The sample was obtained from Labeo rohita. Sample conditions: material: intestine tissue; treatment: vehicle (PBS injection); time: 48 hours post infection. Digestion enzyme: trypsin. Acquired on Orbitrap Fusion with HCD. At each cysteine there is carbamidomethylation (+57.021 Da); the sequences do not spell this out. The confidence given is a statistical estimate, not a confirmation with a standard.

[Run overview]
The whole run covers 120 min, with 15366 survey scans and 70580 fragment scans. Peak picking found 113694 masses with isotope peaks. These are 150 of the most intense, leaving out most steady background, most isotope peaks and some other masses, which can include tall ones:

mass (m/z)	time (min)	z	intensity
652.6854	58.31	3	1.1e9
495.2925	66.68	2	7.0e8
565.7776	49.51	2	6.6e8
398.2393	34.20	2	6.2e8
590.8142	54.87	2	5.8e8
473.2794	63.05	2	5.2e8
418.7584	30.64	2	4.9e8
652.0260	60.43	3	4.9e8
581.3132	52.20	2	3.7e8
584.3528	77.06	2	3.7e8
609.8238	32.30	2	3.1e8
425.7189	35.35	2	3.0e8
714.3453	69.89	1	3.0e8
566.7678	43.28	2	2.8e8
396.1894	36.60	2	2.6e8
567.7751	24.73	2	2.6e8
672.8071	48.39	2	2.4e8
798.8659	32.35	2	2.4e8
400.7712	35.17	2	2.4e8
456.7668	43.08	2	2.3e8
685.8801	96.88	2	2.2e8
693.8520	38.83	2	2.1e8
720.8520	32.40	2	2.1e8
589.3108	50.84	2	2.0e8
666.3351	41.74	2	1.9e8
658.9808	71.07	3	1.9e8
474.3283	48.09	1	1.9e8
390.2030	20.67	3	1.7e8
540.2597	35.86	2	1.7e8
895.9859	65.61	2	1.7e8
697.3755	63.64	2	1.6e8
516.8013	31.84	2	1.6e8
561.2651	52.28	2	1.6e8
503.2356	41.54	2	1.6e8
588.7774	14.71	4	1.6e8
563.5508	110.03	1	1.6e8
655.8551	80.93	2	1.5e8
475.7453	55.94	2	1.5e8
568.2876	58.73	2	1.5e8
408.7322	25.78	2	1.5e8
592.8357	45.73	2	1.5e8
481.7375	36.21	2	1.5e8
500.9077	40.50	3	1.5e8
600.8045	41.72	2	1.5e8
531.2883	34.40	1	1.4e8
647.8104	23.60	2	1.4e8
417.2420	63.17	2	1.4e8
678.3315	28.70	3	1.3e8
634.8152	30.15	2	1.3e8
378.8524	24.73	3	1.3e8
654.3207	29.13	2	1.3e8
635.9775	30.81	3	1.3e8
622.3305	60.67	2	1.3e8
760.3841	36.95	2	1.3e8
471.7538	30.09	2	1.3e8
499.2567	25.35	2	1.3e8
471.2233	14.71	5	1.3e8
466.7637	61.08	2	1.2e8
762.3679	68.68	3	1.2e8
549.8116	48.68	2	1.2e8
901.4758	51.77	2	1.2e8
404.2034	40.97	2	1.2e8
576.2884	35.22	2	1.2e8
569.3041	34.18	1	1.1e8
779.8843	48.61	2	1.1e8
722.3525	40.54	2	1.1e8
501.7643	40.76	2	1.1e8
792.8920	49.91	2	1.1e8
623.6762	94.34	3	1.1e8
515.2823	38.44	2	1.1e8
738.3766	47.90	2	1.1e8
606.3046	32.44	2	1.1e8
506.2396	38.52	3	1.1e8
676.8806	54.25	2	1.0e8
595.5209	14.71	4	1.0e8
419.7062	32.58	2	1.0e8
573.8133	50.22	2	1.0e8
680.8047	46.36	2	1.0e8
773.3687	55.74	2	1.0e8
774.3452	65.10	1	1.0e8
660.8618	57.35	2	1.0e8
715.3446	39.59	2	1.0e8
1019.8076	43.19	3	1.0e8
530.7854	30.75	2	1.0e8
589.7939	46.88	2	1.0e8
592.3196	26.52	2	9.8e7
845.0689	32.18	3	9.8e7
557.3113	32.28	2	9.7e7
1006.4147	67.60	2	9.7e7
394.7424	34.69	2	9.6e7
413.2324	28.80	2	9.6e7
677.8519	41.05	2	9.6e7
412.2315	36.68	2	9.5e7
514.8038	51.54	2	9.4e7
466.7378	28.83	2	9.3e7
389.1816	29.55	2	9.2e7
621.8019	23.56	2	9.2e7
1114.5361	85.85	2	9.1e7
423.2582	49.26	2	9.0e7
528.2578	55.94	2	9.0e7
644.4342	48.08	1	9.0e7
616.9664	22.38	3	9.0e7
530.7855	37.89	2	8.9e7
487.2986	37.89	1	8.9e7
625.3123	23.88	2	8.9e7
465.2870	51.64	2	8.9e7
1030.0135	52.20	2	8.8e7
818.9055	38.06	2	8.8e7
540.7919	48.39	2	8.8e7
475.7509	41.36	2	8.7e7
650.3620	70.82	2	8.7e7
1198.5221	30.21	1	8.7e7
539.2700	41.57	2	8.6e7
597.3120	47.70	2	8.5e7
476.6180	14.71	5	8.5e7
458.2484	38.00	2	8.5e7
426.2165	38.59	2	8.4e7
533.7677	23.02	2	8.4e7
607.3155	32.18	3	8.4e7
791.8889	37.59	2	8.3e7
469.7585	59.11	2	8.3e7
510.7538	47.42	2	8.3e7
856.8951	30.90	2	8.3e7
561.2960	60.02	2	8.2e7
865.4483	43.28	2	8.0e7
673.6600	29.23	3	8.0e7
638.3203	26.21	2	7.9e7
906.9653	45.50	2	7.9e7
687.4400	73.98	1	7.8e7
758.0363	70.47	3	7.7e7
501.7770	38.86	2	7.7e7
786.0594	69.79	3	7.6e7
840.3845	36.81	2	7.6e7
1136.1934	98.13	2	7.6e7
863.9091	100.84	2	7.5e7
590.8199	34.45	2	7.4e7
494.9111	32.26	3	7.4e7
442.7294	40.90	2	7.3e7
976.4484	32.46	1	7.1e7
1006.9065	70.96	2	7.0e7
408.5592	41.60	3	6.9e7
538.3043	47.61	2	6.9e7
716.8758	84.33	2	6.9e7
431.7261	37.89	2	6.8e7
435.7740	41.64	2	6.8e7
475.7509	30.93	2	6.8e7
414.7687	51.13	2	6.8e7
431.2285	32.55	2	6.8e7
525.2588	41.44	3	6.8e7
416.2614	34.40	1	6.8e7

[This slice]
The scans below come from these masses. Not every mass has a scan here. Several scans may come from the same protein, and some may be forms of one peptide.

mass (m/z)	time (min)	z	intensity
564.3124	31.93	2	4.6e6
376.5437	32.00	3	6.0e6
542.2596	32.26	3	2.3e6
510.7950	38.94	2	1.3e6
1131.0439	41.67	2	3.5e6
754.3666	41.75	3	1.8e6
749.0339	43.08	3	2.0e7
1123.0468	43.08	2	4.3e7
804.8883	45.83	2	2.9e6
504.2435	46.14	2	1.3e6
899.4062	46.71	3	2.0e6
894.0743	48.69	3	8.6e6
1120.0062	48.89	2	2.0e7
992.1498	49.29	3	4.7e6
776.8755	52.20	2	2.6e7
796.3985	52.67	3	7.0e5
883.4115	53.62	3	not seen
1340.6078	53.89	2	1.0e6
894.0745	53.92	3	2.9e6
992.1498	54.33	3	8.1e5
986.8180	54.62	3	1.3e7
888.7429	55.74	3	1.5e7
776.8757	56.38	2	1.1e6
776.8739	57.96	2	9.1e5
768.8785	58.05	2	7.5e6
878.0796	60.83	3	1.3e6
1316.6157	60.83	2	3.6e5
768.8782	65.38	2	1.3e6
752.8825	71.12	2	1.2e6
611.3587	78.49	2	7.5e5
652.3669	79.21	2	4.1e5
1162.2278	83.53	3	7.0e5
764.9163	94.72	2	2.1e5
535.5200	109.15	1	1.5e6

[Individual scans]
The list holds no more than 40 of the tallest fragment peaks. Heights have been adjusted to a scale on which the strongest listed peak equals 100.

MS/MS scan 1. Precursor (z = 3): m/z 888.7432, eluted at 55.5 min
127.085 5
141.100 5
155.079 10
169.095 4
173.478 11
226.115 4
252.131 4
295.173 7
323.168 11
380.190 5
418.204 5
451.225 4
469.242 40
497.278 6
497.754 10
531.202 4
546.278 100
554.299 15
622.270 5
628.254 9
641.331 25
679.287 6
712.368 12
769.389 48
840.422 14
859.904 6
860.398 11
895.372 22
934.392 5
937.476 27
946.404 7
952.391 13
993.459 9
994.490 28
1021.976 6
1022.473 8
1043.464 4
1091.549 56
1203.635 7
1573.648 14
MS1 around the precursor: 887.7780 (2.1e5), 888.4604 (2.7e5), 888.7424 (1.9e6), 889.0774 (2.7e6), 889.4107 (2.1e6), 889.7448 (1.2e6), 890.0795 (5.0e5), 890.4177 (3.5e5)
Candidate sequences:
1. GFTGMQGPP[+15.9949]GPP[+15.9949]GSSGEPGPAGASGPAGPR (0.35)
Fragment ions: y5 at 497.278, y6 at 554.299, y7 at 641.331, y8 at 712.368, y9 at 769.389, y10 at 840.422, y11 at 937.476, y11²⁺ at 469.242, y12 at 994.490, y12²⁺ at 497.754, y13 at 1091.549, y13²⁺ at 546.278, y20²⁺ at 859.904, y23²⁺ at 993.459, y24²⁺ at 1021.976, b7 at 679.287, b10 at 946.404, b11 at 1043.464, b17 at 1573.648, int(GP-CO) at 127.085, int(PA-CO) at 141.100, int(GP) at 155.079, int(PA) at 169.095, int(GPA) at 226.115, int(PGP) at 252.131, int(PGPA) at 323.168, int(PGPAG) at 380.190, int(PGPAGA) at 451.225, int(P[+15.9949]GSSGE) at 531.202, y20²⁺+i at 860.398, y24²⁺+i at 1022.473

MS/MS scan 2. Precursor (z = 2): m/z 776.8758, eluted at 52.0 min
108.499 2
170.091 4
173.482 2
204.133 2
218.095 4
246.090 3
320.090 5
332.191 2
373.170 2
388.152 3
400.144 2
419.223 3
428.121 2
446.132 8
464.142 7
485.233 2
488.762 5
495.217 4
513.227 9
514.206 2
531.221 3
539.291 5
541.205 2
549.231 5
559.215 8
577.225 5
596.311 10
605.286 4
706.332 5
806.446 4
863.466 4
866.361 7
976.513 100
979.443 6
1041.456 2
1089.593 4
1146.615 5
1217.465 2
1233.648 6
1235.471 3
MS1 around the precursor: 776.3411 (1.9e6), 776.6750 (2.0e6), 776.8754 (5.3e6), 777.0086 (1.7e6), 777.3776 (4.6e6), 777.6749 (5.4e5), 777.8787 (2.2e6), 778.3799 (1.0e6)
Candidate sequences:
1. DGM[+15.9949]SGLP[+15.9949]GPIGPP[+15.9949]GPR (0.65)
Fragment ions: y5 at 539.291, y6 at 596.311, y8 at 806.446, y9 at 863.466, y10 at 976.513, y10²⁺ at 488.762, y11 at 1089.593, y12 at 1146.615, y13 at 1233.648, b3 at 320.090, b5 at 464.142, b6 at 577.225, b5-CH4SO at 400.144, b5-H2O at 446.132, b6-CH4SO at 513.227, b6-H2O at 559.215, a6 at 549.231

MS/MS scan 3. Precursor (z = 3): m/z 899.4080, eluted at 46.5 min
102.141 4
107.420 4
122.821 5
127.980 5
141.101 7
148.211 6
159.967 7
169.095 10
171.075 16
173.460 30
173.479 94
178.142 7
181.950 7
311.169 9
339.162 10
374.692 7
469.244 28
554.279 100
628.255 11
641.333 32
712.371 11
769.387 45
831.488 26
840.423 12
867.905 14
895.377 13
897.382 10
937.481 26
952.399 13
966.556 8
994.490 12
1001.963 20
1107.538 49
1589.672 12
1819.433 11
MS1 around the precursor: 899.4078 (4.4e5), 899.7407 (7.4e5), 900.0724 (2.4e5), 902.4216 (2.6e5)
Candidate sequences:
1. GFTGM[+15.9949]QGPP[+15.9949]GPP[+15.9949]GSSGEP[+15.9949]GPAGASGPAGPR (0.25)
2. GFTGMQGP[+15.9949]P[+15.9949]GPP[+15.9949]GSSGEP[+15.9949]GPAGASGPAGPR (0.10)
The fragments leave the site open.
Fragment ions for the leading candidate: y7 at 641.333, y8 at 712.371, y9 at 769.387, y10 at 840.423, y11 at 937.481, y11²⁺ at 469.244, y12 at 994.490, y13 at 1107.538, y13²⁺ at 554.279, y20²⁺ at 867.905, b17 at 1589.672, int(PA-CO) at 141.101, int(PA) at 169.095, int(P[+15.9949]G) at 171.075, int(P[+15.9949]GPA) at 339.162

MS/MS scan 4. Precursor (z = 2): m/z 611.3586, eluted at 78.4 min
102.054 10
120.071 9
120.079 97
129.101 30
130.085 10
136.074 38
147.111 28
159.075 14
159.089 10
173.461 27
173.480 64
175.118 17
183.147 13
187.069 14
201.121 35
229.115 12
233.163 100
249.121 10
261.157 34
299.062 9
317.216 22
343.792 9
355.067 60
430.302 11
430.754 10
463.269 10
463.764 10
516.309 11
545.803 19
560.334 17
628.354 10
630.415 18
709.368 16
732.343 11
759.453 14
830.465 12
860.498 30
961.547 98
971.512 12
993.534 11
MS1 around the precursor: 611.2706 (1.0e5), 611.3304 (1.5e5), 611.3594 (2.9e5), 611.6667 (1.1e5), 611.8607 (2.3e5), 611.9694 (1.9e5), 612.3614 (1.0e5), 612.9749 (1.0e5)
Candidate sequences:
1. LFTTESLIGLK (0.99)
Fragment ions: y1 at 147.111, y3 at 317.216, y4 at 430.302, y6 at 630.415, y7 at 759.453, y8 at 860.498, y8²⁺ at 430.754, y9 at 961.547, b2 at 261.157, y1-H2O at 129.101, y1-NH3 at 130.085, y10-H2O²⁺ at 545.803, a2 at 233.163, int(SL) at 201.121, int(FT) at 249.121, E immonium at 102.054, F immonium at 120.079

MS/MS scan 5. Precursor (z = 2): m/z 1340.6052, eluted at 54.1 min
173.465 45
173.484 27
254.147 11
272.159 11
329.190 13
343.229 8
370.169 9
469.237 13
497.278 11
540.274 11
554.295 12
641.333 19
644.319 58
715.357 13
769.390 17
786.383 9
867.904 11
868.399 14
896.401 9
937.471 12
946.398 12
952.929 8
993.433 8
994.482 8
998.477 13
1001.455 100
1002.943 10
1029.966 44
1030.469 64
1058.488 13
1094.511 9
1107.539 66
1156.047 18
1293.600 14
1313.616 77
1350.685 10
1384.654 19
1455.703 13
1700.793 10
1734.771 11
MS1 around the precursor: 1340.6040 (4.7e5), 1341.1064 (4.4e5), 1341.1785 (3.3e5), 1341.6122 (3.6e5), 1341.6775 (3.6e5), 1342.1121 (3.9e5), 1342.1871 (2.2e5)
Candidate sequences:
1. GFTGMQGPP[+15.9949]GPP[+15.9949]GSSGEP[+15.9949]GPAGASGPAGPR (0.35)
Fragment ions: y3 at 329.190, y5 at 497.278, y6 at 554.295, y7 at 641.333, y9 at 769.390, y11 at 937.471, y12 at 994.482, y13 at 1107.539, y15 at 1293.600, y20 at 1734.771, y20²⁺ at 867.904, y21²⁺ at 896.401, y22²⁺ at 952.929, y23²⁺ at 1001.455, y24²⁺ at 1029.966, b10 at 946.398, y20²⁺+i at 868.399, y24²⁺+i at 1030.469

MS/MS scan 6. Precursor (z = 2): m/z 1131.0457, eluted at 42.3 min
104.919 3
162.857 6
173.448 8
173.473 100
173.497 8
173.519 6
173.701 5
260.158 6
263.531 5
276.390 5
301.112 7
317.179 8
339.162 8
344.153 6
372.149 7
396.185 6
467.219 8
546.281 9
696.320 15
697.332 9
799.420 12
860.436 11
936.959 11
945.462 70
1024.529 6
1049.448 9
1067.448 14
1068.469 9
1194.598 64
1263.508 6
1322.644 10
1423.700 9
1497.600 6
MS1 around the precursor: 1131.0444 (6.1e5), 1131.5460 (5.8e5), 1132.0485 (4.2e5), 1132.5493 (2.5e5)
Candidate sequences:
1. GDAGAP[+15.9949]GPAGATGAP[+15.9949]GPQGPVGATGP[+15.9949]K (0.35)
Fragment ions: y2 at 260.158, y3 at 317.179, y6 at 546.281, y9 at 799.420, y11 at 1024.529, y13 at 1194.598, y15 at 1322.644, y16 at 1423.700, y20²⁺ at 860.436, y22²⁺ at 945.462, b4 at 301.112, b5 at 372.149, b14-H2O at 1049.448, a5 at 344.153, int(AP[+15.9949]GP) at 339.162, int(P[+15.9949]GPQ) at 396.185, int(P[+15.9949]GPAGA) at 467.219

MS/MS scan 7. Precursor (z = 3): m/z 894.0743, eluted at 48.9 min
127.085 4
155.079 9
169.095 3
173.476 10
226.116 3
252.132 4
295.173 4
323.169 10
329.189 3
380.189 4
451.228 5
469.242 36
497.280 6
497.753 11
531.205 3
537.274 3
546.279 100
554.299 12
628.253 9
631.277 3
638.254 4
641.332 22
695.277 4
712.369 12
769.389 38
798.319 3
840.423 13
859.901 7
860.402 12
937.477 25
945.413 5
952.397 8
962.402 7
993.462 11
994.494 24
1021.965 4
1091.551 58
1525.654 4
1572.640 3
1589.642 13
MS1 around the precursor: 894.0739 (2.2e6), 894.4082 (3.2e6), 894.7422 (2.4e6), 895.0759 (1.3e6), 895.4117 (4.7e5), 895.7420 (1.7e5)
Candidate sequences:
1. GFTGM[+15.9949]QGPP[+15.9949]GPP[+15.9949]GSSGEPGPAGASGPAGPR (0.35)
Fragment ions: y3 at 329.189, y5 at 497.280, y6 at 554.299, y7 at 641.332, y8 at 712.369, y9 at 769.389, y10 at 840.423, y11 at 937.477, y11²⁺ at 469.242, y12 at 994.494, y12²⁺ at 497.753, y13 at 1091.551, y13²⁺ at 546.279, y20²⁺ at 859.901, y23²⁺ at 993.462, y24²⁺ at 1021.965, b6 at 638.254, b7 at 695.277, b10 at 962.402, b17 at 1589.642, y6-NH3 at 537.274, b7-CH4SO at 631.277, int(GP-CO) at 127.085, int(GP) at 155.079, int(PA) at 169.095, int(GPA) at 226.116, int(PGP) at 252.132, int(PGPA) at 323.169, int(PGPAG) at 380.189, int(PGPAGA) at 451.228, y20²⁺+i at 860.402

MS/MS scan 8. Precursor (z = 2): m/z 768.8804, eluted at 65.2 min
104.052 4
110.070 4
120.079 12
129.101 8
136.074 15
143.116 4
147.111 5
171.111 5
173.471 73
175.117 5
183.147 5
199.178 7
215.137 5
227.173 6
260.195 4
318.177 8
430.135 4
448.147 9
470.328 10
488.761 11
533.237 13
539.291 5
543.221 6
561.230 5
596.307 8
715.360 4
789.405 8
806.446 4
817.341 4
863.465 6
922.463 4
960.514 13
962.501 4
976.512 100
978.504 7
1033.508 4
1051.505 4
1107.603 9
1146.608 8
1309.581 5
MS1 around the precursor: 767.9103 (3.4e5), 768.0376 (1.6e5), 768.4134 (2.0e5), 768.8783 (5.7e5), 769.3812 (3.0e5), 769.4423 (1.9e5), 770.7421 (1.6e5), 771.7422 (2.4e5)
Candidate sequences:
1. DGMSGLP[+15.9949]GPIGPP[+15.9949]GPR (0.65)
Fragment ions: y1 at 175.117, y5 at 539.291, y6 at 596.307, y8 at 806.446, y9 at 863.465, y10 at 976.512, y10²⁺ at 488.761, y12 at 1146.608, b5 at 448.147, b6 at 561.230, b5-H2O at 430.135, b6-H2O at 543.221, a6 at 533.237, int(GL-CO) at 143.116, int(GL) at 171.111, M immonium at 104.052

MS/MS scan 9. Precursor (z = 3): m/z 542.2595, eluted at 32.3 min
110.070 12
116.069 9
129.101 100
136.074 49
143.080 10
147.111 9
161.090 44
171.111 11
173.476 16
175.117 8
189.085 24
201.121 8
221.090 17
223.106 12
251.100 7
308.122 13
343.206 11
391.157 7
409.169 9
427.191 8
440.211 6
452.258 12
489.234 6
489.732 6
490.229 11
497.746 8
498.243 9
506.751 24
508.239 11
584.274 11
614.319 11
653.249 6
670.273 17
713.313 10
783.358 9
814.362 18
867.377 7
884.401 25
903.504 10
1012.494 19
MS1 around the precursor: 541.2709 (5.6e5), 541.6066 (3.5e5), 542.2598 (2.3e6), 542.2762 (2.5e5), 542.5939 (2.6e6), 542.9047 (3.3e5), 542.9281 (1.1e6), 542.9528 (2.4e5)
Candidate sequences: unassigned

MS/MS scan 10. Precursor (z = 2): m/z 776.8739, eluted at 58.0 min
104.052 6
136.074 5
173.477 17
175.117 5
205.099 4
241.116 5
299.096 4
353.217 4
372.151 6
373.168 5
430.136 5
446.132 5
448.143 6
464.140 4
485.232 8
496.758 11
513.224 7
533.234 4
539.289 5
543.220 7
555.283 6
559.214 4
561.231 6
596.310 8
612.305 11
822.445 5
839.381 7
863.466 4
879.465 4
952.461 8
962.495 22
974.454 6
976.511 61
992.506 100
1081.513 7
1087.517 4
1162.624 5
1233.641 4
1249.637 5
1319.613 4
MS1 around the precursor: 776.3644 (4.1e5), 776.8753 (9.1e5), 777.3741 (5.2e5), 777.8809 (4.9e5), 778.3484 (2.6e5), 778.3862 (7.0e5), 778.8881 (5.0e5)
Candidate sequences:
1. DGMSGLP[+15.9949]GPIGPP[+15.9949]GP[+15.9949]R (0.25)
2. DGMSGLP[+15.9949]GPIGP[+15.9949]P[+15.9949]GPR (0.25)
3. DGMSGLP[+15.9949]GP[+15.9949]IGPP[+15.9949]GPR (0.20)
The fragments leave the site open.
Fragment ions for the leading candidate: y1 at 175.117, y5 at 555.283, y6 at 612.305, y8 at 822.445, y9 at 879.465, y10 at 992.506, y10²⁺ at 496.758, y12 at 1162.624, y13 at 1249.637, b5 at 448.143, b6 at 561.231, b5-H2O at 430.136, b6-H2O at 543.220, a6 at 533.234, M immonium at 104.052

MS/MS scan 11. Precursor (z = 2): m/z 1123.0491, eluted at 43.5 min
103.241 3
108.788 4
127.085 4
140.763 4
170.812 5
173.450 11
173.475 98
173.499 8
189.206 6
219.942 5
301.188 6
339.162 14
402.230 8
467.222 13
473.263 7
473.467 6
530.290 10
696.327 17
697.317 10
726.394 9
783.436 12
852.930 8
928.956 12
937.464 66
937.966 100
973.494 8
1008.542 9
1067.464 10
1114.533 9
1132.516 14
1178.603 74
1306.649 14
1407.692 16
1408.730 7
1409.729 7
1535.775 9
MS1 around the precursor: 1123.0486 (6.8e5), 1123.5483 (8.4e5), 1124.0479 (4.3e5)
Candidate sequences:
1. GDAGAP[+15.9949]GPAGATGAP[+15.9949]GPQGPVGATGPK (0.35)
Fragment ions: y3 at 301.188, y4 at 402.230, y5 at 473.263, y6 at 530.290, y9 at 783.436, y11 at 1008.542, y13 at 1178.603, y15 at 1306.649, y16 at 1407.692, y18 at 1535.775, y22²⁺ at 937.464, b14 at 1067.464, y22-NH3²⁺ at 928.956, p-NH3²⁺ at 1114.533, int(AP[+15.9949]GP) at 339.162, int(P[+15.9949]GPAGA) at 467.222, y22²⁺+i at 937.966

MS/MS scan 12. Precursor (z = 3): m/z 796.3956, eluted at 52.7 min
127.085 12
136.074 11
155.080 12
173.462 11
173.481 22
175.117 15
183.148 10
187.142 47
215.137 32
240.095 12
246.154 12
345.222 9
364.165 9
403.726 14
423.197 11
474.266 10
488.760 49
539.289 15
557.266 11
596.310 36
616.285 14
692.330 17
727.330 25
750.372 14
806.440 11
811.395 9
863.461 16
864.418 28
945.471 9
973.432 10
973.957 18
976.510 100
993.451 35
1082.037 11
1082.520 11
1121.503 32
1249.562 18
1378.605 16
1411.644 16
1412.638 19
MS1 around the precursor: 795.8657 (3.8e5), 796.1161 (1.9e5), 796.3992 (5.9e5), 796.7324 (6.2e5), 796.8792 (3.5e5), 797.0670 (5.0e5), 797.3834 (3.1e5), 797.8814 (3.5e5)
Candidate sequences:
1. GPAGSAGPAGKDGMSGLP[+15.9949]GPIGPP[+15.9949]GPR (0.35)
Fragment ions: y1 at 175.117, y5 at 539.289, y6 at 596.310, y8 at 806.440, y8²⁺ at 403.726, y9 at 863.461, y10 at 976.510, y10²⁺ at 488.760, y20²⁺ at 945.471, b2 at 155.080, b17 at 1411.644, b6-H2O at 423.197, a2 at 127.085, b17+i at 1412.638

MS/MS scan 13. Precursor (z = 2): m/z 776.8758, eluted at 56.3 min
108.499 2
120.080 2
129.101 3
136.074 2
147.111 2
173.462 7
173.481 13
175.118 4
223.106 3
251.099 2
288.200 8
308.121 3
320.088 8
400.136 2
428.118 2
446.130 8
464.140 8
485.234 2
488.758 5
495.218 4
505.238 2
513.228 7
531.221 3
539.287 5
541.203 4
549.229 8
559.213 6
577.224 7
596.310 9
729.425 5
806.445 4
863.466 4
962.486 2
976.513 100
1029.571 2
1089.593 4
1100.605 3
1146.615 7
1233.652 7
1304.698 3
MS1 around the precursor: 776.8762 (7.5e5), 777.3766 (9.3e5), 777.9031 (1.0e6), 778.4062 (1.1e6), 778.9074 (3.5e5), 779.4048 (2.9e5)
Candidate sequences:
1. DGM[+15.9949]SGLP[+15.9949]GPIGPP[+15.9949]GPR (0.65)
Fragment ions: y1 at 175.118, y5 at 539.287, y6 at 596.310, y8 at 806.445, y9 at 863.466, y10 at 976.513, y10²⁺ at 488.758, y11 at 1089.593, y12 at 1146.615, y13 at 1233.652, b3 at 320.088, b5 at 464.140, b6 at 577.224, b5-H2O at 446.130, b6-CH4SO at 513.228, b6-H2O at 559.213, a6 at 549.229

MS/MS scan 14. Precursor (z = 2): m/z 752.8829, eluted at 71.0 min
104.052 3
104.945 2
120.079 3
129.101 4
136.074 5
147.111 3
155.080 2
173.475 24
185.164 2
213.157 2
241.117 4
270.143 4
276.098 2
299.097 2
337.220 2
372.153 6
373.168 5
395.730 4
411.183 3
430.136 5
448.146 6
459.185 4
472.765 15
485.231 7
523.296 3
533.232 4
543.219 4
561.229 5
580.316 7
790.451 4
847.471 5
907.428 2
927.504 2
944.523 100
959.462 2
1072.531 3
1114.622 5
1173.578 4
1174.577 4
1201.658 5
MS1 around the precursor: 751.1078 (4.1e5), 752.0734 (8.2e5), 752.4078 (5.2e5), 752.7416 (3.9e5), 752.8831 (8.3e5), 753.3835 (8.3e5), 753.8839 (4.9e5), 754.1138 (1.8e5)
Candidate sequences:
1. DGMSGLPGPIGPPGPR (0.99)
Fragment ions: y5 at 523.296, y6 at 580.316, y8 at 790.451, y8²⁺ at 395.730, y9 at 847.471, y10 at 944.523, y10²⁺ at 472.765, y12 at 1114.622, y13 at 1201.658, b5 at 448.146, b6 at 561.229, y10-NH3 at 927.504, b5-H2O at 430.136, b6-H2O at 543.219, b10-H2O at 907.428, a3 at 276.098, a6 at 533.232, int(PG) at 155.080, M immonium at 104.052

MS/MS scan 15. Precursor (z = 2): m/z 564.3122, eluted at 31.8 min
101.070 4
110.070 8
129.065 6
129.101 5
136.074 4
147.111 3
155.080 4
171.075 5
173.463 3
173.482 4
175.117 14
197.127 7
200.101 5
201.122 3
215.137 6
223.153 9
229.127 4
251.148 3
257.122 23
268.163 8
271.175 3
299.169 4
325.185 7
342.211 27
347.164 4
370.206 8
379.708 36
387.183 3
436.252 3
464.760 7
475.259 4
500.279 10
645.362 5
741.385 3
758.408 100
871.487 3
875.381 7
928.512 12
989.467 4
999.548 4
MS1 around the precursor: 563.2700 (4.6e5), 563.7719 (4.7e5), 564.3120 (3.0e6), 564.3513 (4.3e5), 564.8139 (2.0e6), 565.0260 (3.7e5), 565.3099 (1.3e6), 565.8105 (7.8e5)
Candidate sequences:
1. GAAGLP[+15.9949]GLKGDR (0.90)
Fragment ions: y1 at 175.117, y3 at 347.164, y4 at 475.259, y6 at 645.362, y7 at 758.408, y7²⁺ at 379.708, y8 at 871.487, y8²⁺ at 436.252, y9 at 928.512, y9²⁺ at 464.760, y10 at 999.548, y10²⁺ at 500.279, b2 at 129.065, b3 at 200.101, b4 at 257.122, b5 at 370.206, y7-NH3 at 741.385, a2 at 101.070, a4 at 229.127, a5 at 342.211, int(P[+15.9949]G) at 171.075

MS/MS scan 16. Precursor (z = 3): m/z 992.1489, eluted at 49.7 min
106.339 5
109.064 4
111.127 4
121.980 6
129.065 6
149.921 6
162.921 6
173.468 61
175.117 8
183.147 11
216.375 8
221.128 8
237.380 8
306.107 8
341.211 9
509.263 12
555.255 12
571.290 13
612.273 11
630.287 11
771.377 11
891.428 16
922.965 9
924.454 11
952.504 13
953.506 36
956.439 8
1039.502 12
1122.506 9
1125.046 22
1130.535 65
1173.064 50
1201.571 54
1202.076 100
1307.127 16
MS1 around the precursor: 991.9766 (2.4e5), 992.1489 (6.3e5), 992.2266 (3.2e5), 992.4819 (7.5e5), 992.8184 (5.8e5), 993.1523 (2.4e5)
Candidate sequences:
1. GM[+15.9949]TGPIGPP[+15.9949]GPAGAP[+15.9949]GDKGETGAP[+15.9949]GLVGPNGAR (0.35)
Fragment ions: y1 at 175.117, y6 at 571.290, y10 at 953.506, y19²⁺ at 891.428, y23²⁺ at 1039.502, y26²⁺ at 1173.064, y27²⁺ at 1201.571, b3 at 306.107, b7 at 630.287, b13 at 1122.506, b6-CH4SO at 509.263, b6-H2O at 555.255, b7-H2O at 612.273, y27²⁺+i at 1202.076

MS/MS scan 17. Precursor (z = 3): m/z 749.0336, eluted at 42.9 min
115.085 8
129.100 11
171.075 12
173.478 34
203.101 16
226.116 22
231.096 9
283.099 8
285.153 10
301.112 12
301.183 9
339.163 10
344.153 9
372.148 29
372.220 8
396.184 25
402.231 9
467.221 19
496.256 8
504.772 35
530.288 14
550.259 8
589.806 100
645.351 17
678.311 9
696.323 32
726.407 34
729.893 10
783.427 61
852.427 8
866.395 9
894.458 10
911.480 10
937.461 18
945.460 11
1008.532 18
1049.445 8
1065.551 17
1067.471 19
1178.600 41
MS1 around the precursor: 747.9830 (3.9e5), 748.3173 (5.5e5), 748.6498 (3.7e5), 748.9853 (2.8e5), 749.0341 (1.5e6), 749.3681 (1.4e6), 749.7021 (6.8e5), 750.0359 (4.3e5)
Candidate sequences:
1. GDAGAP[+15.9949]GPAGATGAP[+15.9949]GPQGPVGATGPK (0.40)
Fragment ions: y3 at 301.183, y4 at 402.231, y6 at 530.288, y8 at 726.407, y9 at 783.427, y10 at 911.480, y11 at 1008.532, y11²⁺ at 504.772, y12 at 1065.551, y13 at 1178.600, y13²⁺ at 589.806, y20²⁺ at 852.427, y22²⁺ at 937.461, b4 at 301.112, b5 at 372.148, b14 at 1067.471, y1-H2O at 129.100, y10-NH3 at 894.458, y11-NH3²⁺ at 496.256, b4-H2O at 283.099, b14-H2O at 1049.445, a5 at 344.153, int(P[+15.9949]G) at 171.075, int(PQ) at 226.116, int(AP[+15.9949]GP) at 339.163, int(P[+15.9949]GPQ) at 396.184, int(P[+15.9949]GPAGA) at 467.221, int(P[+15.9949]GPQGP) at 550.259

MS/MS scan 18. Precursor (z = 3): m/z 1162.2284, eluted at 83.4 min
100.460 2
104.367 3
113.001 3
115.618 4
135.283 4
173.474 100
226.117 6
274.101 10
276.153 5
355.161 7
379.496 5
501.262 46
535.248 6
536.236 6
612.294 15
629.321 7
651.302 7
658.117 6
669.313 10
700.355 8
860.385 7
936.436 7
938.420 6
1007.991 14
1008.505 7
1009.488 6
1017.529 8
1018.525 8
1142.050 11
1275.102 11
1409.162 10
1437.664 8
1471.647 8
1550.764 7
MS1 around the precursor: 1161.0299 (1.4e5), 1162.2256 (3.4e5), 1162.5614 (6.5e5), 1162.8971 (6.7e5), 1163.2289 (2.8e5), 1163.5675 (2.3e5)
Candidate sequences:
1. SGEIGPAGP[+15.9949]PGPP[+15.9949]GPP[+15.9949]GP[+15.9949]PGPSGGGFDIGFIAQPQEK (0.10)
2. SGEIGPAGPP[+15.9949]GP[+15.9949]P[+15.9949]GPPGP[+15.9949]PGPSGGGFDIGFIAQPQEK (0.10)
3. SGEIGPAGP[+15.9949]PGP[+15.9949]P[+15.9949]GPPGPP[+15.9949]GPSGGGFDIGFIAQPQEK (0.10)
The fragments leave the site open.
Fragment ions for the leading candidate: y2 at 276.153, y4 at 501.262, y5 at 629.321, y6 at 700.355, y9 at 1017.529, y20²⁺ at 1007.991, y26²⁺ at 1275.102, b3 at 274.101, b7 at 612.294, b8 at 669.313, b11 at 936.436, b8-H2O at 651.302, int(GPA) at 226.117, int(PQE) at 355.161, int(P[+15.9949]PGPP[+15.9949]G) at 535.248, y9+i at 1018.525

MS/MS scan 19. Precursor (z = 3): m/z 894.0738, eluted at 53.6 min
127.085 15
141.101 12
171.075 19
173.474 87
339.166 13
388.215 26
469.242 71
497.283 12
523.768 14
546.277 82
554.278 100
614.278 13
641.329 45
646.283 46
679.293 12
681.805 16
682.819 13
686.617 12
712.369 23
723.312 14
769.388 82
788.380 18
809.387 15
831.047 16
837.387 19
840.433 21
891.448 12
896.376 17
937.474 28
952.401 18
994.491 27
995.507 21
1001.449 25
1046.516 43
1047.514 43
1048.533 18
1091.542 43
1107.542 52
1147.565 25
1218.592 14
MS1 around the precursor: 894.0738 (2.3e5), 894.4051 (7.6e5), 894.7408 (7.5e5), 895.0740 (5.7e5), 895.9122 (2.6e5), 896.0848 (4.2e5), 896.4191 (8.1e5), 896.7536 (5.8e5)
Candidate sequences: unknown

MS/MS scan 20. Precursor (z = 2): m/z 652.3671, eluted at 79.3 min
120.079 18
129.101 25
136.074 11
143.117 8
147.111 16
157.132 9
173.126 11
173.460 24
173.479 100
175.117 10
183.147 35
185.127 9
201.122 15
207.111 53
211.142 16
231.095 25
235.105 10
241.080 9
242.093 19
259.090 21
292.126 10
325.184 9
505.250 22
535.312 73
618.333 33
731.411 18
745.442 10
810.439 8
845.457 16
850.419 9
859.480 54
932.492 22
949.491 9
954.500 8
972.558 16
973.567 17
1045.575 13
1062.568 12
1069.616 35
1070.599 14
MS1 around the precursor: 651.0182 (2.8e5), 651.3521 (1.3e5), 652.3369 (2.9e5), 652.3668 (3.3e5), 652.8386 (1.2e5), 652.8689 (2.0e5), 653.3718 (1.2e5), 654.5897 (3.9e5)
Candidate sequences:
1. SFPLNTDLGVLK (0.90)
Fragment ions: y1 at 147.111, y7 at 745.442, y8 at 859.480, y9 at 972.558, y10 at 1069.616, y10²⁺ at 535.312, b2 at 235.105, y1-H2O at 129.101, a2 at 207.111, int(PLN) at 325.184, F immonium at 120.079, y9+i at 973.567
Looks chimeric with: EELSNILAQMR, charge 2, m/z 652.34; its peaks: y1 at 175.117, b2 at 259.090, y4 at 505.250, y5 at 618.333, y6 at 731.411, y7 at 845.457, y8 at 932.492, y9 at 1045.575

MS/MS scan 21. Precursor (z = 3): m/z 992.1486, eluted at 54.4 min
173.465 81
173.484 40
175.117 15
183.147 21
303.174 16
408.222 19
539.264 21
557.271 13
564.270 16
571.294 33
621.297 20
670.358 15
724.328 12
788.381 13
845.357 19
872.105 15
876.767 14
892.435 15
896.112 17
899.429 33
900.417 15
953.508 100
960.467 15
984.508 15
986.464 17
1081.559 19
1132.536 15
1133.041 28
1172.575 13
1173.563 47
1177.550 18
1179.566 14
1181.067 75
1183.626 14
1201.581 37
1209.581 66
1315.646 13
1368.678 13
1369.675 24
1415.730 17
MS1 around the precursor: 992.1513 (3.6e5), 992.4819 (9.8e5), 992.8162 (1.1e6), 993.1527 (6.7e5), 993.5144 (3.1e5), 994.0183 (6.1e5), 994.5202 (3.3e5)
Candidate sequences: no reliable match

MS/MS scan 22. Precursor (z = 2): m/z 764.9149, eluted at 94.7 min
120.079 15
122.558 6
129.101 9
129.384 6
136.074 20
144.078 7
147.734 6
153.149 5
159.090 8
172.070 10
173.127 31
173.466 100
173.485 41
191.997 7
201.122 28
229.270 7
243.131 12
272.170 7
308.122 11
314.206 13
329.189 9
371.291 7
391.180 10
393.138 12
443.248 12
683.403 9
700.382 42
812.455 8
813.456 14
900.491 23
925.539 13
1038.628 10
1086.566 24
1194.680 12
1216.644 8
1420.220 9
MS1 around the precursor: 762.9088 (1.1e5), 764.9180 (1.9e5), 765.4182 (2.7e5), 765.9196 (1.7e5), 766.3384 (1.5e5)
Candidate sequences:
1. SILEWSLPVIDEK (0.99)
Fragment ions: y3 at 391.180, y6 at 700.382, y8 at 900.491, y9 at 1086.566, b2 at 201.122, b3 at 314.206, b4 at 443.248, y1-H2O at 129.101, a2 at 173.127, W immonium at 159.090

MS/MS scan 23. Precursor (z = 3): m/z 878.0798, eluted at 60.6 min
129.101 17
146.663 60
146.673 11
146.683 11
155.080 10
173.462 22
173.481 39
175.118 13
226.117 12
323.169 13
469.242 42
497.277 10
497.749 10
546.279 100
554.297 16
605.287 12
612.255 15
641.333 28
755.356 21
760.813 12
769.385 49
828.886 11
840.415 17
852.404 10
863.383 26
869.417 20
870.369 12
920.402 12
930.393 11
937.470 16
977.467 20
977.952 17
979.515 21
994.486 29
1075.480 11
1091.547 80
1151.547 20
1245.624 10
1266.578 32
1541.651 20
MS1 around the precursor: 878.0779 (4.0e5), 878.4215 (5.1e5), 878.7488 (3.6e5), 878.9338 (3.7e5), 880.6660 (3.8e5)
Candidate sequences:
1. GFTGMQGPPGPPGSSGEPGPAGASGPAGPR (0.90)
Fragment ions: y1 at 175.118, y5 at 497.277, y6 at 554.297, y7 at 641.333, y9 at 769.385, y10 at 840.415, y11 at 937.470, y11²⁺ at 469.242, y12 at 994.486, y12²⁺ at 497.749, y13 at 1091.547, y13²⁺ at 546.279, y23²⁺ at 977.467, b10 at 930.393, b17 at 1541.651, int(GP) at 155.080, int(GPA) at 226.117, int(PGPA) at 323.169

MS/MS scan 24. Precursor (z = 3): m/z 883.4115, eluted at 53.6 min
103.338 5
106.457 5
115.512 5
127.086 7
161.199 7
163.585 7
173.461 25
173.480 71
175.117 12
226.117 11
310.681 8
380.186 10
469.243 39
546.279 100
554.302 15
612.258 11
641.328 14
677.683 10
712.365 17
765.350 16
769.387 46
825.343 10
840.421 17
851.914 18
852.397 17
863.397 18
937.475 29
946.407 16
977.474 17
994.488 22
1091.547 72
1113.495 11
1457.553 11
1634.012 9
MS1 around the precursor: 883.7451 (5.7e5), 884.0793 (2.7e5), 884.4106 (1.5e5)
Against scan 23, this peptide measures about 16.00 Da heavier. The peaks in common include scan 23's y9, y10, y11, y11²⁺, y12, y13, y13²⁺ and y23²⁺. Moved by the same mass: scan 23's b10 to 946.407.
Candidate sequences:
1. GFTGM[+15.9949]QGPPGPPGSSGEPGPAGASGPAGPR (0.90)
Fragment ions: y1 at 175.117, y6 at 554.302, y7 at 641.328, y8 at 712.365, y9 at 769.387, y10 at 840.421, y11 at 937.475, y11²⁺ at 469.243, y12 at 994.488, y13 at 1091.547, y13²⁺ at 546.279, y20²⁺ at 851.914, y23²⁺ at 977.474, b10 at 946.407, int(GPA) at 226.117, int(QGPP) at 380.186

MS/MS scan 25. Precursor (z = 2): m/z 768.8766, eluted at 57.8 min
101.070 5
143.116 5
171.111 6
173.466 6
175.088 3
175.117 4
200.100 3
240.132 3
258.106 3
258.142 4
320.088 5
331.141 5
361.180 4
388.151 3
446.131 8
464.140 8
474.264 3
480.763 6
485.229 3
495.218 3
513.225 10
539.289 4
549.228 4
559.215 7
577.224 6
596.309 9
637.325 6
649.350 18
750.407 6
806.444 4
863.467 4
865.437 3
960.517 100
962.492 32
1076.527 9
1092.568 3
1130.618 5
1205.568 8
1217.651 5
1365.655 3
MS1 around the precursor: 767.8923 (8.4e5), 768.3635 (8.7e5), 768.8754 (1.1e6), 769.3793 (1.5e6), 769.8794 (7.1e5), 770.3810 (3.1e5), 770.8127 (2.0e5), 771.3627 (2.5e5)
Candidate sequences:
1. DGM[+15.9949]SGLPGPIGPP[+15.9949]GPR (0.65)
Fragment ions: y1 at 175.117, y5 at 539.289, y6 at 596.309, y8 at 806.444, y9 at 863.467, y10 at 960.517, y10²⁺ at 480.763, y12 at 1130.618, y13 at 1217.651, b3 at 320.088, b5 at 464.140, b6 at 577.224, b5-H2O at 446.131, b6-CH4SO at 513.225, b6-H2O at 559.215, a6 at 549.228, int(GL-CO) at 143.116, int(GL) at 171.111, int(SGL-H2O) at 240.132, int(SGL) at 258.142

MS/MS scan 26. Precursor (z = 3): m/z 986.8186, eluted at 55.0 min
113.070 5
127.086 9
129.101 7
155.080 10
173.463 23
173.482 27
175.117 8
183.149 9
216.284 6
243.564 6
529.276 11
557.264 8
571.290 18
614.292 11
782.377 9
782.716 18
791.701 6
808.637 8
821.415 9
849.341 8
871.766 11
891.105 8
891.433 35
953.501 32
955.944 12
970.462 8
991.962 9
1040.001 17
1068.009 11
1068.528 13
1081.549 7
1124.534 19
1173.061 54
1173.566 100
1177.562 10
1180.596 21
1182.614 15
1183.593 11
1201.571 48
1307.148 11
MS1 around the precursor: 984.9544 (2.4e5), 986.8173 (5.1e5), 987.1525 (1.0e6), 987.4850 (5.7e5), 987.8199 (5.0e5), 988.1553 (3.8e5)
Candidate sequences:
1. GMTGPIGPP[+15.9949]GPAGAP[+15.9949]GDKGETGAP[+15.9949]GLVGPNGAR (0.40)
Fragment ions: y1 at 175.117, y6 at 571.290, y10 at 953.501, y12 at 1081.549, y13 at 1182.614, y19²⁺ at 891.433, y24²⁺ at 1068.009, y25²⁺ at 1124.534, y26²⁺ at 1173.061, y27²⁺ at 1201.571, b6 at 557.264, b7 at 614.292, b14 at 1177.562, a6 at 529.276, int(GP-CO) at 127.086, int(GP) at 155.080, y26²⁺+i at 1173.566

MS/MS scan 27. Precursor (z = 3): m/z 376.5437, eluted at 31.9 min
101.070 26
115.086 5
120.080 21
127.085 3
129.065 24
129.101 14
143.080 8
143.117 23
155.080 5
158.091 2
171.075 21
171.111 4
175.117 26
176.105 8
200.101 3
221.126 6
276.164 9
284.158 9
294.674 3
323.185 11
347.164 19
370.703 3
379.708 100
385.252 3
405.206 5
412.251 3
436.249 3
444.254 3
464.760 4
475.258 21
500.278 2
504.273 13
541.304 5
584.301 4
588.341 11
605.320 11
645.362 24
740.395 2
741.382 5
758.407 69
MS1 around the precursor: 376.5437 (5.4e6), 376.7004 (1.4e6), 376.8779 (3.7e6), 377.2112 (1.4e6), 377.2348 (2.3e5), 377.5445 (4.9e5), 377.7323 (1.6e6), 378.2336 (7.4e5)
Same neutral mass as scan 15, at another charge and at about the same time. The peaks in common include scan 15's y3, y4, y6, y7, y7²⁺, y8²⁺, y9²⁺ and y10²⁺.
Candidate sequences:
1. GAAGLP[+15.9949]GLKGDR (0.90)
Fragment ions: y1 at 175.117, y3 at 347.164, y4 at 475.258, y5 at 588.341, y5²⁺ at 294.674, y6 at 645.362, y6²⁺ at 323.185, y7 at 758.407, y7²⁺ at 379.708, y8²⁺ at 436.249, y9²⁺ at 464.760, y10²⁺ at 500.278, b2 at 129.065, b3 at 200.101, y1-NH3 at 158.091, y7-H2O at 740.395, y7-NH3 at 741.382, y7-H2O²⁺ at 370.703, a2 at 101.070, int(AA-CO) at 115.086, int(AA) at 143.080, int(GL-CO) at 143.117, int(P[+15.9949]G) at 171.075, int(GL) at 171.111, int(GLP[+15.9949]) at 284.158, int(P[+15.9949]GLK) at 412.251, int(P[+15.9949]GLKGD) at 584.301

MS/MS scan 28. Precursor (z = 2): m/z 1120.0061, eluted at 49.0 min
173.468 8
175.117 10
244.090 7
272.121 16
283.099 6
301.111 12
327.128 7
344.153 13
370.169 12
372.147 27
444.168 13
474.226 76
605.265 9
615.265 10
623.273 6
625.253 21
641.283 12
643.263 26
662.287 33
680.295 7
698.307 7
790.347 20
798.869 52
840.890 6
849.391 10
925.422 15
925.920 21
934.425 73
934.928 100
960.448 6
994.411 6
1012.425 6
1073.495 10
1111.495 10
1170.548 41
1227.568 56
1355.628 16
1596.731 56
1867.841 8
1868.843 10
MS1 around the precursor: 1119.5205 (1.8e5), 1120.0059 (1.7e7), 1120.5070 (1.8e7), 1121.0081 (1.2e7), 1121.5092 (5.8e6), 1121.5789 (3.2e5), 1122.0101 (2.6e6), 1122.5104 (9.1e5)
Candidate sequences:
1. GDAGAP[+15.9949]GTP[+15.9949]GAQGPP[+15.9949]GLQGMP[+15.9949]GER (0.70)
Fragment ions: y1 at 175.117, y4 at 474.226, y5 at 605.265, y6 at 662.287, y7 at 790.347, y9 at 960.448, y10 at 1073.495, y11 at 1170.548, y12 at 1227.568, y13 at 1355.628, y16 at 1596.731, y16²⁺ at 798.869, y17²⁺ at 849.391, y19 at 1867.841, y19²⁺ at 934.425, b3 at 244.090, b4 at 301.111, b5 at 372.147, b8 at 643.263, b12 at 1012.425, y3-NH3 at 344.153, y19-H2O²⁺ at 925.422, y19-NH3²⁺ at 925.920, b4-H2O at 283.099, b8-H2O at 625.253, b12-H2O at 994.411, a8 at 615.265, int(P[+15.9949]GT) at 272.121, int(P[+15.9949]GAQ) at 370.169, y19²⁺+i at 934.928, y19+i at 1868.843

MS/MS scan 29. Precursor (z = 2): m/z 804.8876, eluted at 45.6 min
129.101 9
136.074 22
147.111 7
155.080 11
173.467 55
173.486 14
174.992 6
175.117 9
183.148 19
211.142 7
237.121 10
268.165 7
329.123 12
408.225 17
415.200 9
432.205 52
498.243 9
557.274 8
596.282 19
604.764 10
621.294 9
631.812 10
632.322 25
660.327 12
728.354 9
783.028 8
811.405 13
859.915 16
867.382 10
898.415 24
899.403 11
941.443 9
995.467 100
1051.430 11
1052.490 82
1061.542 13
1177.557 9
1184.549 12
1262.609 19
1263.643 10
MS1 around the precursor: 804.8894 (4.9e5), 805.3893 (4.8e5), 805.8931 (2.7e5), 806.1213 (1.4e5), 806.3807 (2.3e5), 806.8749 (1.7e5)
Candidate sequences:
1. GMTGPIGPP[+15.9949]GPAGAP[+15.9949]GDK (0.40)
Fragment ions: y1 at 147.111, y4 at 432.205, y8 at 728.354, y10 at 898.415, y11 at 995.467, y11²⁺ at 498.243, y12 at 1052.490, y14 at 1262.609, y14²⁺ at 631.812, y15²⁺ at 660.327, b6 at 557.274, b14 at 1177.557, y1-H2O at 129.101, b4-H2O at 329.123, b7-H2O at 596.282, int(GP) at 155.080, int(PI-CO) at 183.148, int(PI) at 211.142, int(GPI) at 268.165

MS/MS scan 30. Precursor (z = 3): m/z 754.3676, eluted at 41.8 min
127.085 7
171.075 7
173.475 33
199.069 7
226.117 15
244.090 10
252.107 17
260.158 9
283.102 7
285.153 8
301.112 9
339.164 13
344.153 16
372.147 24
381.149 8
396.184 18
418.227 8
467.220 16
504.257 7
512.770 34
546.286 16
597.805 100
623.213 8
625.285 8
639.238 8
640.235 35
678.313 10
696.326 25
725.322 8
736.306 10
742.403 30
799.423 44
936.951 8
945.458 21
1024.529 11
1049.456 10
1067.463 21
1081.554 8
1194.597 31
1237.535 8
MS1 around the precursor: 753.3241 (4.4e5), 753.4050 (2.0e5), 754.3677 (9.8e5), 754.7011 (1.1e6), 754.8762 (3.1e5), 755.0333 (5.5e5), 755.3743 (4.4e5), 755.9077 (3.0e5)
Candidate sequences:
1. GDAGAP[+15.9949]GPAGATGAP[+15.9949]GPQGPVGATGP[+15.9949]K (0.35)
Fragment ions: y2 at 260.158, y4 at 418.227, y6 at 546.286, y8 at 742.403, y9 at 799.423, y11 at 1024.529, y11²⁺ at 512.770, y12 at 1081.554, y13 at 1194.597, y13²⁺ at 597.805, y22²⁺ at 945.458, b3 at 244.090, b4 at 301.112, b5 at 372.147, b14 at 1067.463, b16 at 1237.535, y11-NH3²⁺ at 504.257, y22-NH3²⁺ at 936.951, b4-H2O at 283.102, b14-H2O at 1049.456, a5 at 344.153, int(P[+15.9949]G) at 171.075, int(PQ) at 226.117, int(AP[+15.9949]GP) at 339.164, int(P[+15.9949]GPQ) at 396.184, int(P[+15.9949]GPAGA) at 467.220

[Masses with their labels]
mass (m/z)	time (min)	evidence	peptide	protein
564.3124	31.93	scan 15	GAAGLP[+15.9949]GLKGDR	Collagen alpha-1(I) chain (A0ABQ8MUG8)
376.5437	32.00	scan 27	GAAGLP[+15.9949]GLKGDR	Collagen alpha-1(I) chain (A0ABQ8MUG8)
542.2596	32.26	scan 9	unknown	-
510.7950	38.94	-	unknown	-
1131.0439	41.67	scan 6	GDAGAP[+15.9949]GPAGATGAP[+15.9949]GPQGPVGATGP[+15.9949]K (only a guess)	Collagen alpha-1(I) chain (A0ABQ8MUG8), if the peptide is right
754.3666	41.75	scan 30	GDAGAP[+15.9949]GPAGATGAP[+15.9949]GPQGPVGATGP[+15.9949]K (only a guess)	Collagen alpha-1(I) chain (A0ABQ8MUG8), if the peptide is right
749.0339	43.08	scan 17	GDAGAP[+15.9949]GPAGATGAP[+15.9949]GPQGPVGATGPK (only a guess)	Collagen alpha-1(I) chain (A0ABQ8MUG8), if the peptide is right
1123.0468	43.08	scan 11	GDAGAP[+15.9949]GPAGATGAP[+15.9949]GPQGPVGATGPK (only a guess)	Collagen alpha-1(I) chain (A0ABQ8MUG8), if the peptide is right
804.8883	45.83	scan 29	GMTGPIGPP[+15.9949]GPAGAP[+15.9949]GDK (only a guess)	Collagen alpha-1(I) chain (A0ABQ8MUG8), if the peptide is right
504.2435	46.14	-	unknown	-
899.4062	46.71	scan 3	GFTGM[+15.9949]QGPP[+15.9949]GPP[+15.9949]GSSGEP[+15.9949]GPAGASGPAGPR (only a guess)	Collagen alpha-1(I) chain (A0ABQ8MUG8), if the peptide is right
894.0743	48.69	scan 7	GFTGM[+15.9949]QGPP[+15.9949]GPP[+15.9949]GSSGEPGPAGASGPAGPR (only a guess)	Collagen alpha-1(I) chain (A0ABQ8MUG8), if the peptide is right
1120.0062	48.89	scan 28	GDAGAP[+15.9949]GTP[+15.9949]GAQGPP[+15.9949]GLQGMP[+15.9949]GER (uncertain)	Collagen alpha-1(I) chain (A0ABQ8MUG8), if the peptide is right
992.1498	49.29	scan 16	GM[+15.9949]TGPIGPP[+15.9949]GPAGAP[+15.9949]GDKGETGAP[+15.9949]GLVGPNGAR (only a guess)	Collagen alpha-1(I) chain (A0ABQ8MUG8), if the peptide is right
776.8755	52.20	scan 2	DGM[+15.9949]SGLP[+15.9949]GPIGPP[+15.9949]GPR (uncertain)	Collagen alpha-1(I) chain (A0ABQ8MUG8), if the peptide is right
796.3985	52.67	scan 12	GPAGSAGPAGKDGMSGLP[+15.9949]GPIGPP[+15.9949]GPR (only a guess)	Collagen alpha-1(I) chain (A0ABQ8MUG8), if the peptide is right
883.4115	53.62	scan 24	GFTGM[+15.9949]QGPPGPPGSSGEPGPAGASGPAGPR	Collagen alpha-1(I) chain (A0ABQ8MUG8)
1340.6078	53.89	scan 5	GFTGMQGPP[+15.9949]GPP[+15.9949]GSSGEP[+15.9949]GPAGASGPAGPR (only a guess)	Collagen alpha-1(I) chain (A0ABQ8MUG8), if the peptide is right
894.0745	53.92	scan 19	unknown	-
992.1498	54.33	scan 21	unknown	-
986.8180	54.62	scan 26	GMTGPIGPP[+15.9949]GPAGAP[+15.9949]GDKGETGAP[+15.9949]GLVGPNGAR (only a guess)	Collagen alpha-1(I) chain (A0ABQ8MUG8), if the peptide is right
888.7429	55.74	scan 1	GFTGMQGPP[+15.9949]GPP[+15.9949]GSSGEPGPAGASGPAGPR (only a guess)	Collagen alpha-1(I) chain (A0ABQ8MUG8), if the peptide is right
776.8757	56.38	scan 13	DGM[+15.9949]SGLP[+15.9949]GPIGPP[+15.9949]GPR (uncertain)	Collagen alpha-1(I) chain (A0ABQ8MUG8), if the peptide is right
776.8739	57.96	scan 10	DGMSGLP[+15.9949]GPIGPP[+15.9949]GP[+15.9949]R (only a guess)	Collagen alpha-1(I) chain (A0ABQ8MUG8), if the peptide is right
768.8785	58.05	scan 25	DGM[+15.9949]SGLPGPIGPP[+15.9949]GPR (uncertain)	Collagen alpha-1(I) chain (A0ABQ8MUG8), if the peptide is right
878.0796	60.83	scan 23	GFTGMQGPPGPPGSSGEPGPAGASGPAGPR	Collagen alpha-1(I) chain (A0ABQ8MUG8)
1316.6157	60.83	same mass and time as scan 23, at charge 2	GFTGMQGPPGPPGSSGEPGPAGASGPAGPR	Collagen alpha-1(I) chain (A0ABQ8MUG8)
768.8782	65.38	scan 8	DGMSGLP[+15.9949]GPIGPP[+15.9949]GPR (uncertain)	Collagen alpha-1(I) chain (A0ABQ8MUG8), if the peptide is right
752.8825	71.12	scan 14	DGMSGLPGPIGPPGPR	Collagen alpha-1(I) chain (A0ABQ8MUG8)
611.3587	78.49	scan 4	LFTTESLIGLK	Coatomer subunit delta (A0ABQ8LZU7)
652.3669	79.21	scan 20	SFPLNTDLGVLK	Coatomer subunit delta (A0ABQ8LZU7)
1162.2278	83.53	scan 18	SGEIGPAGP[+15.9949]PGPP[+15.9949]GPP[+15.9949]GP[+15.9949]PGPSGGGFDIGFIAQPQEK (only a guess)	Collagen alpha-1(I) chain (A0ABQ8MUG8), if the peptide is right
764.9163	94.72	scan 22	SILEWSLPVIDEK	Coatomer subunit delta (A0ABQ8LZU7)
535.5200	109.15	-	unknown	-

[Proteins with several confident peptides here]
- Scans 4, 20 and 22: 3 peptides of Coatomer subunit delta (H4Q32_012995, A0ABQ8LZU7). These scans cover residues 313-323, 328-339 and 412-424 of its 553 residues.
- Scans 14, 15, 23, 24 and 27: 3 peptides of Collagen alpha-1(I) chain (H4Q32_010349, A0ABQ8MUG8). These scans cover residues 719-730, 1111-1140 and 1152-1167 of its 1462 residues. Scans 1, 2, 3, 5, 6, 7, 8, 10, 11, 12, 13, 16, 17, 18, 25, 26, 28, 29 and 30 may belong here too.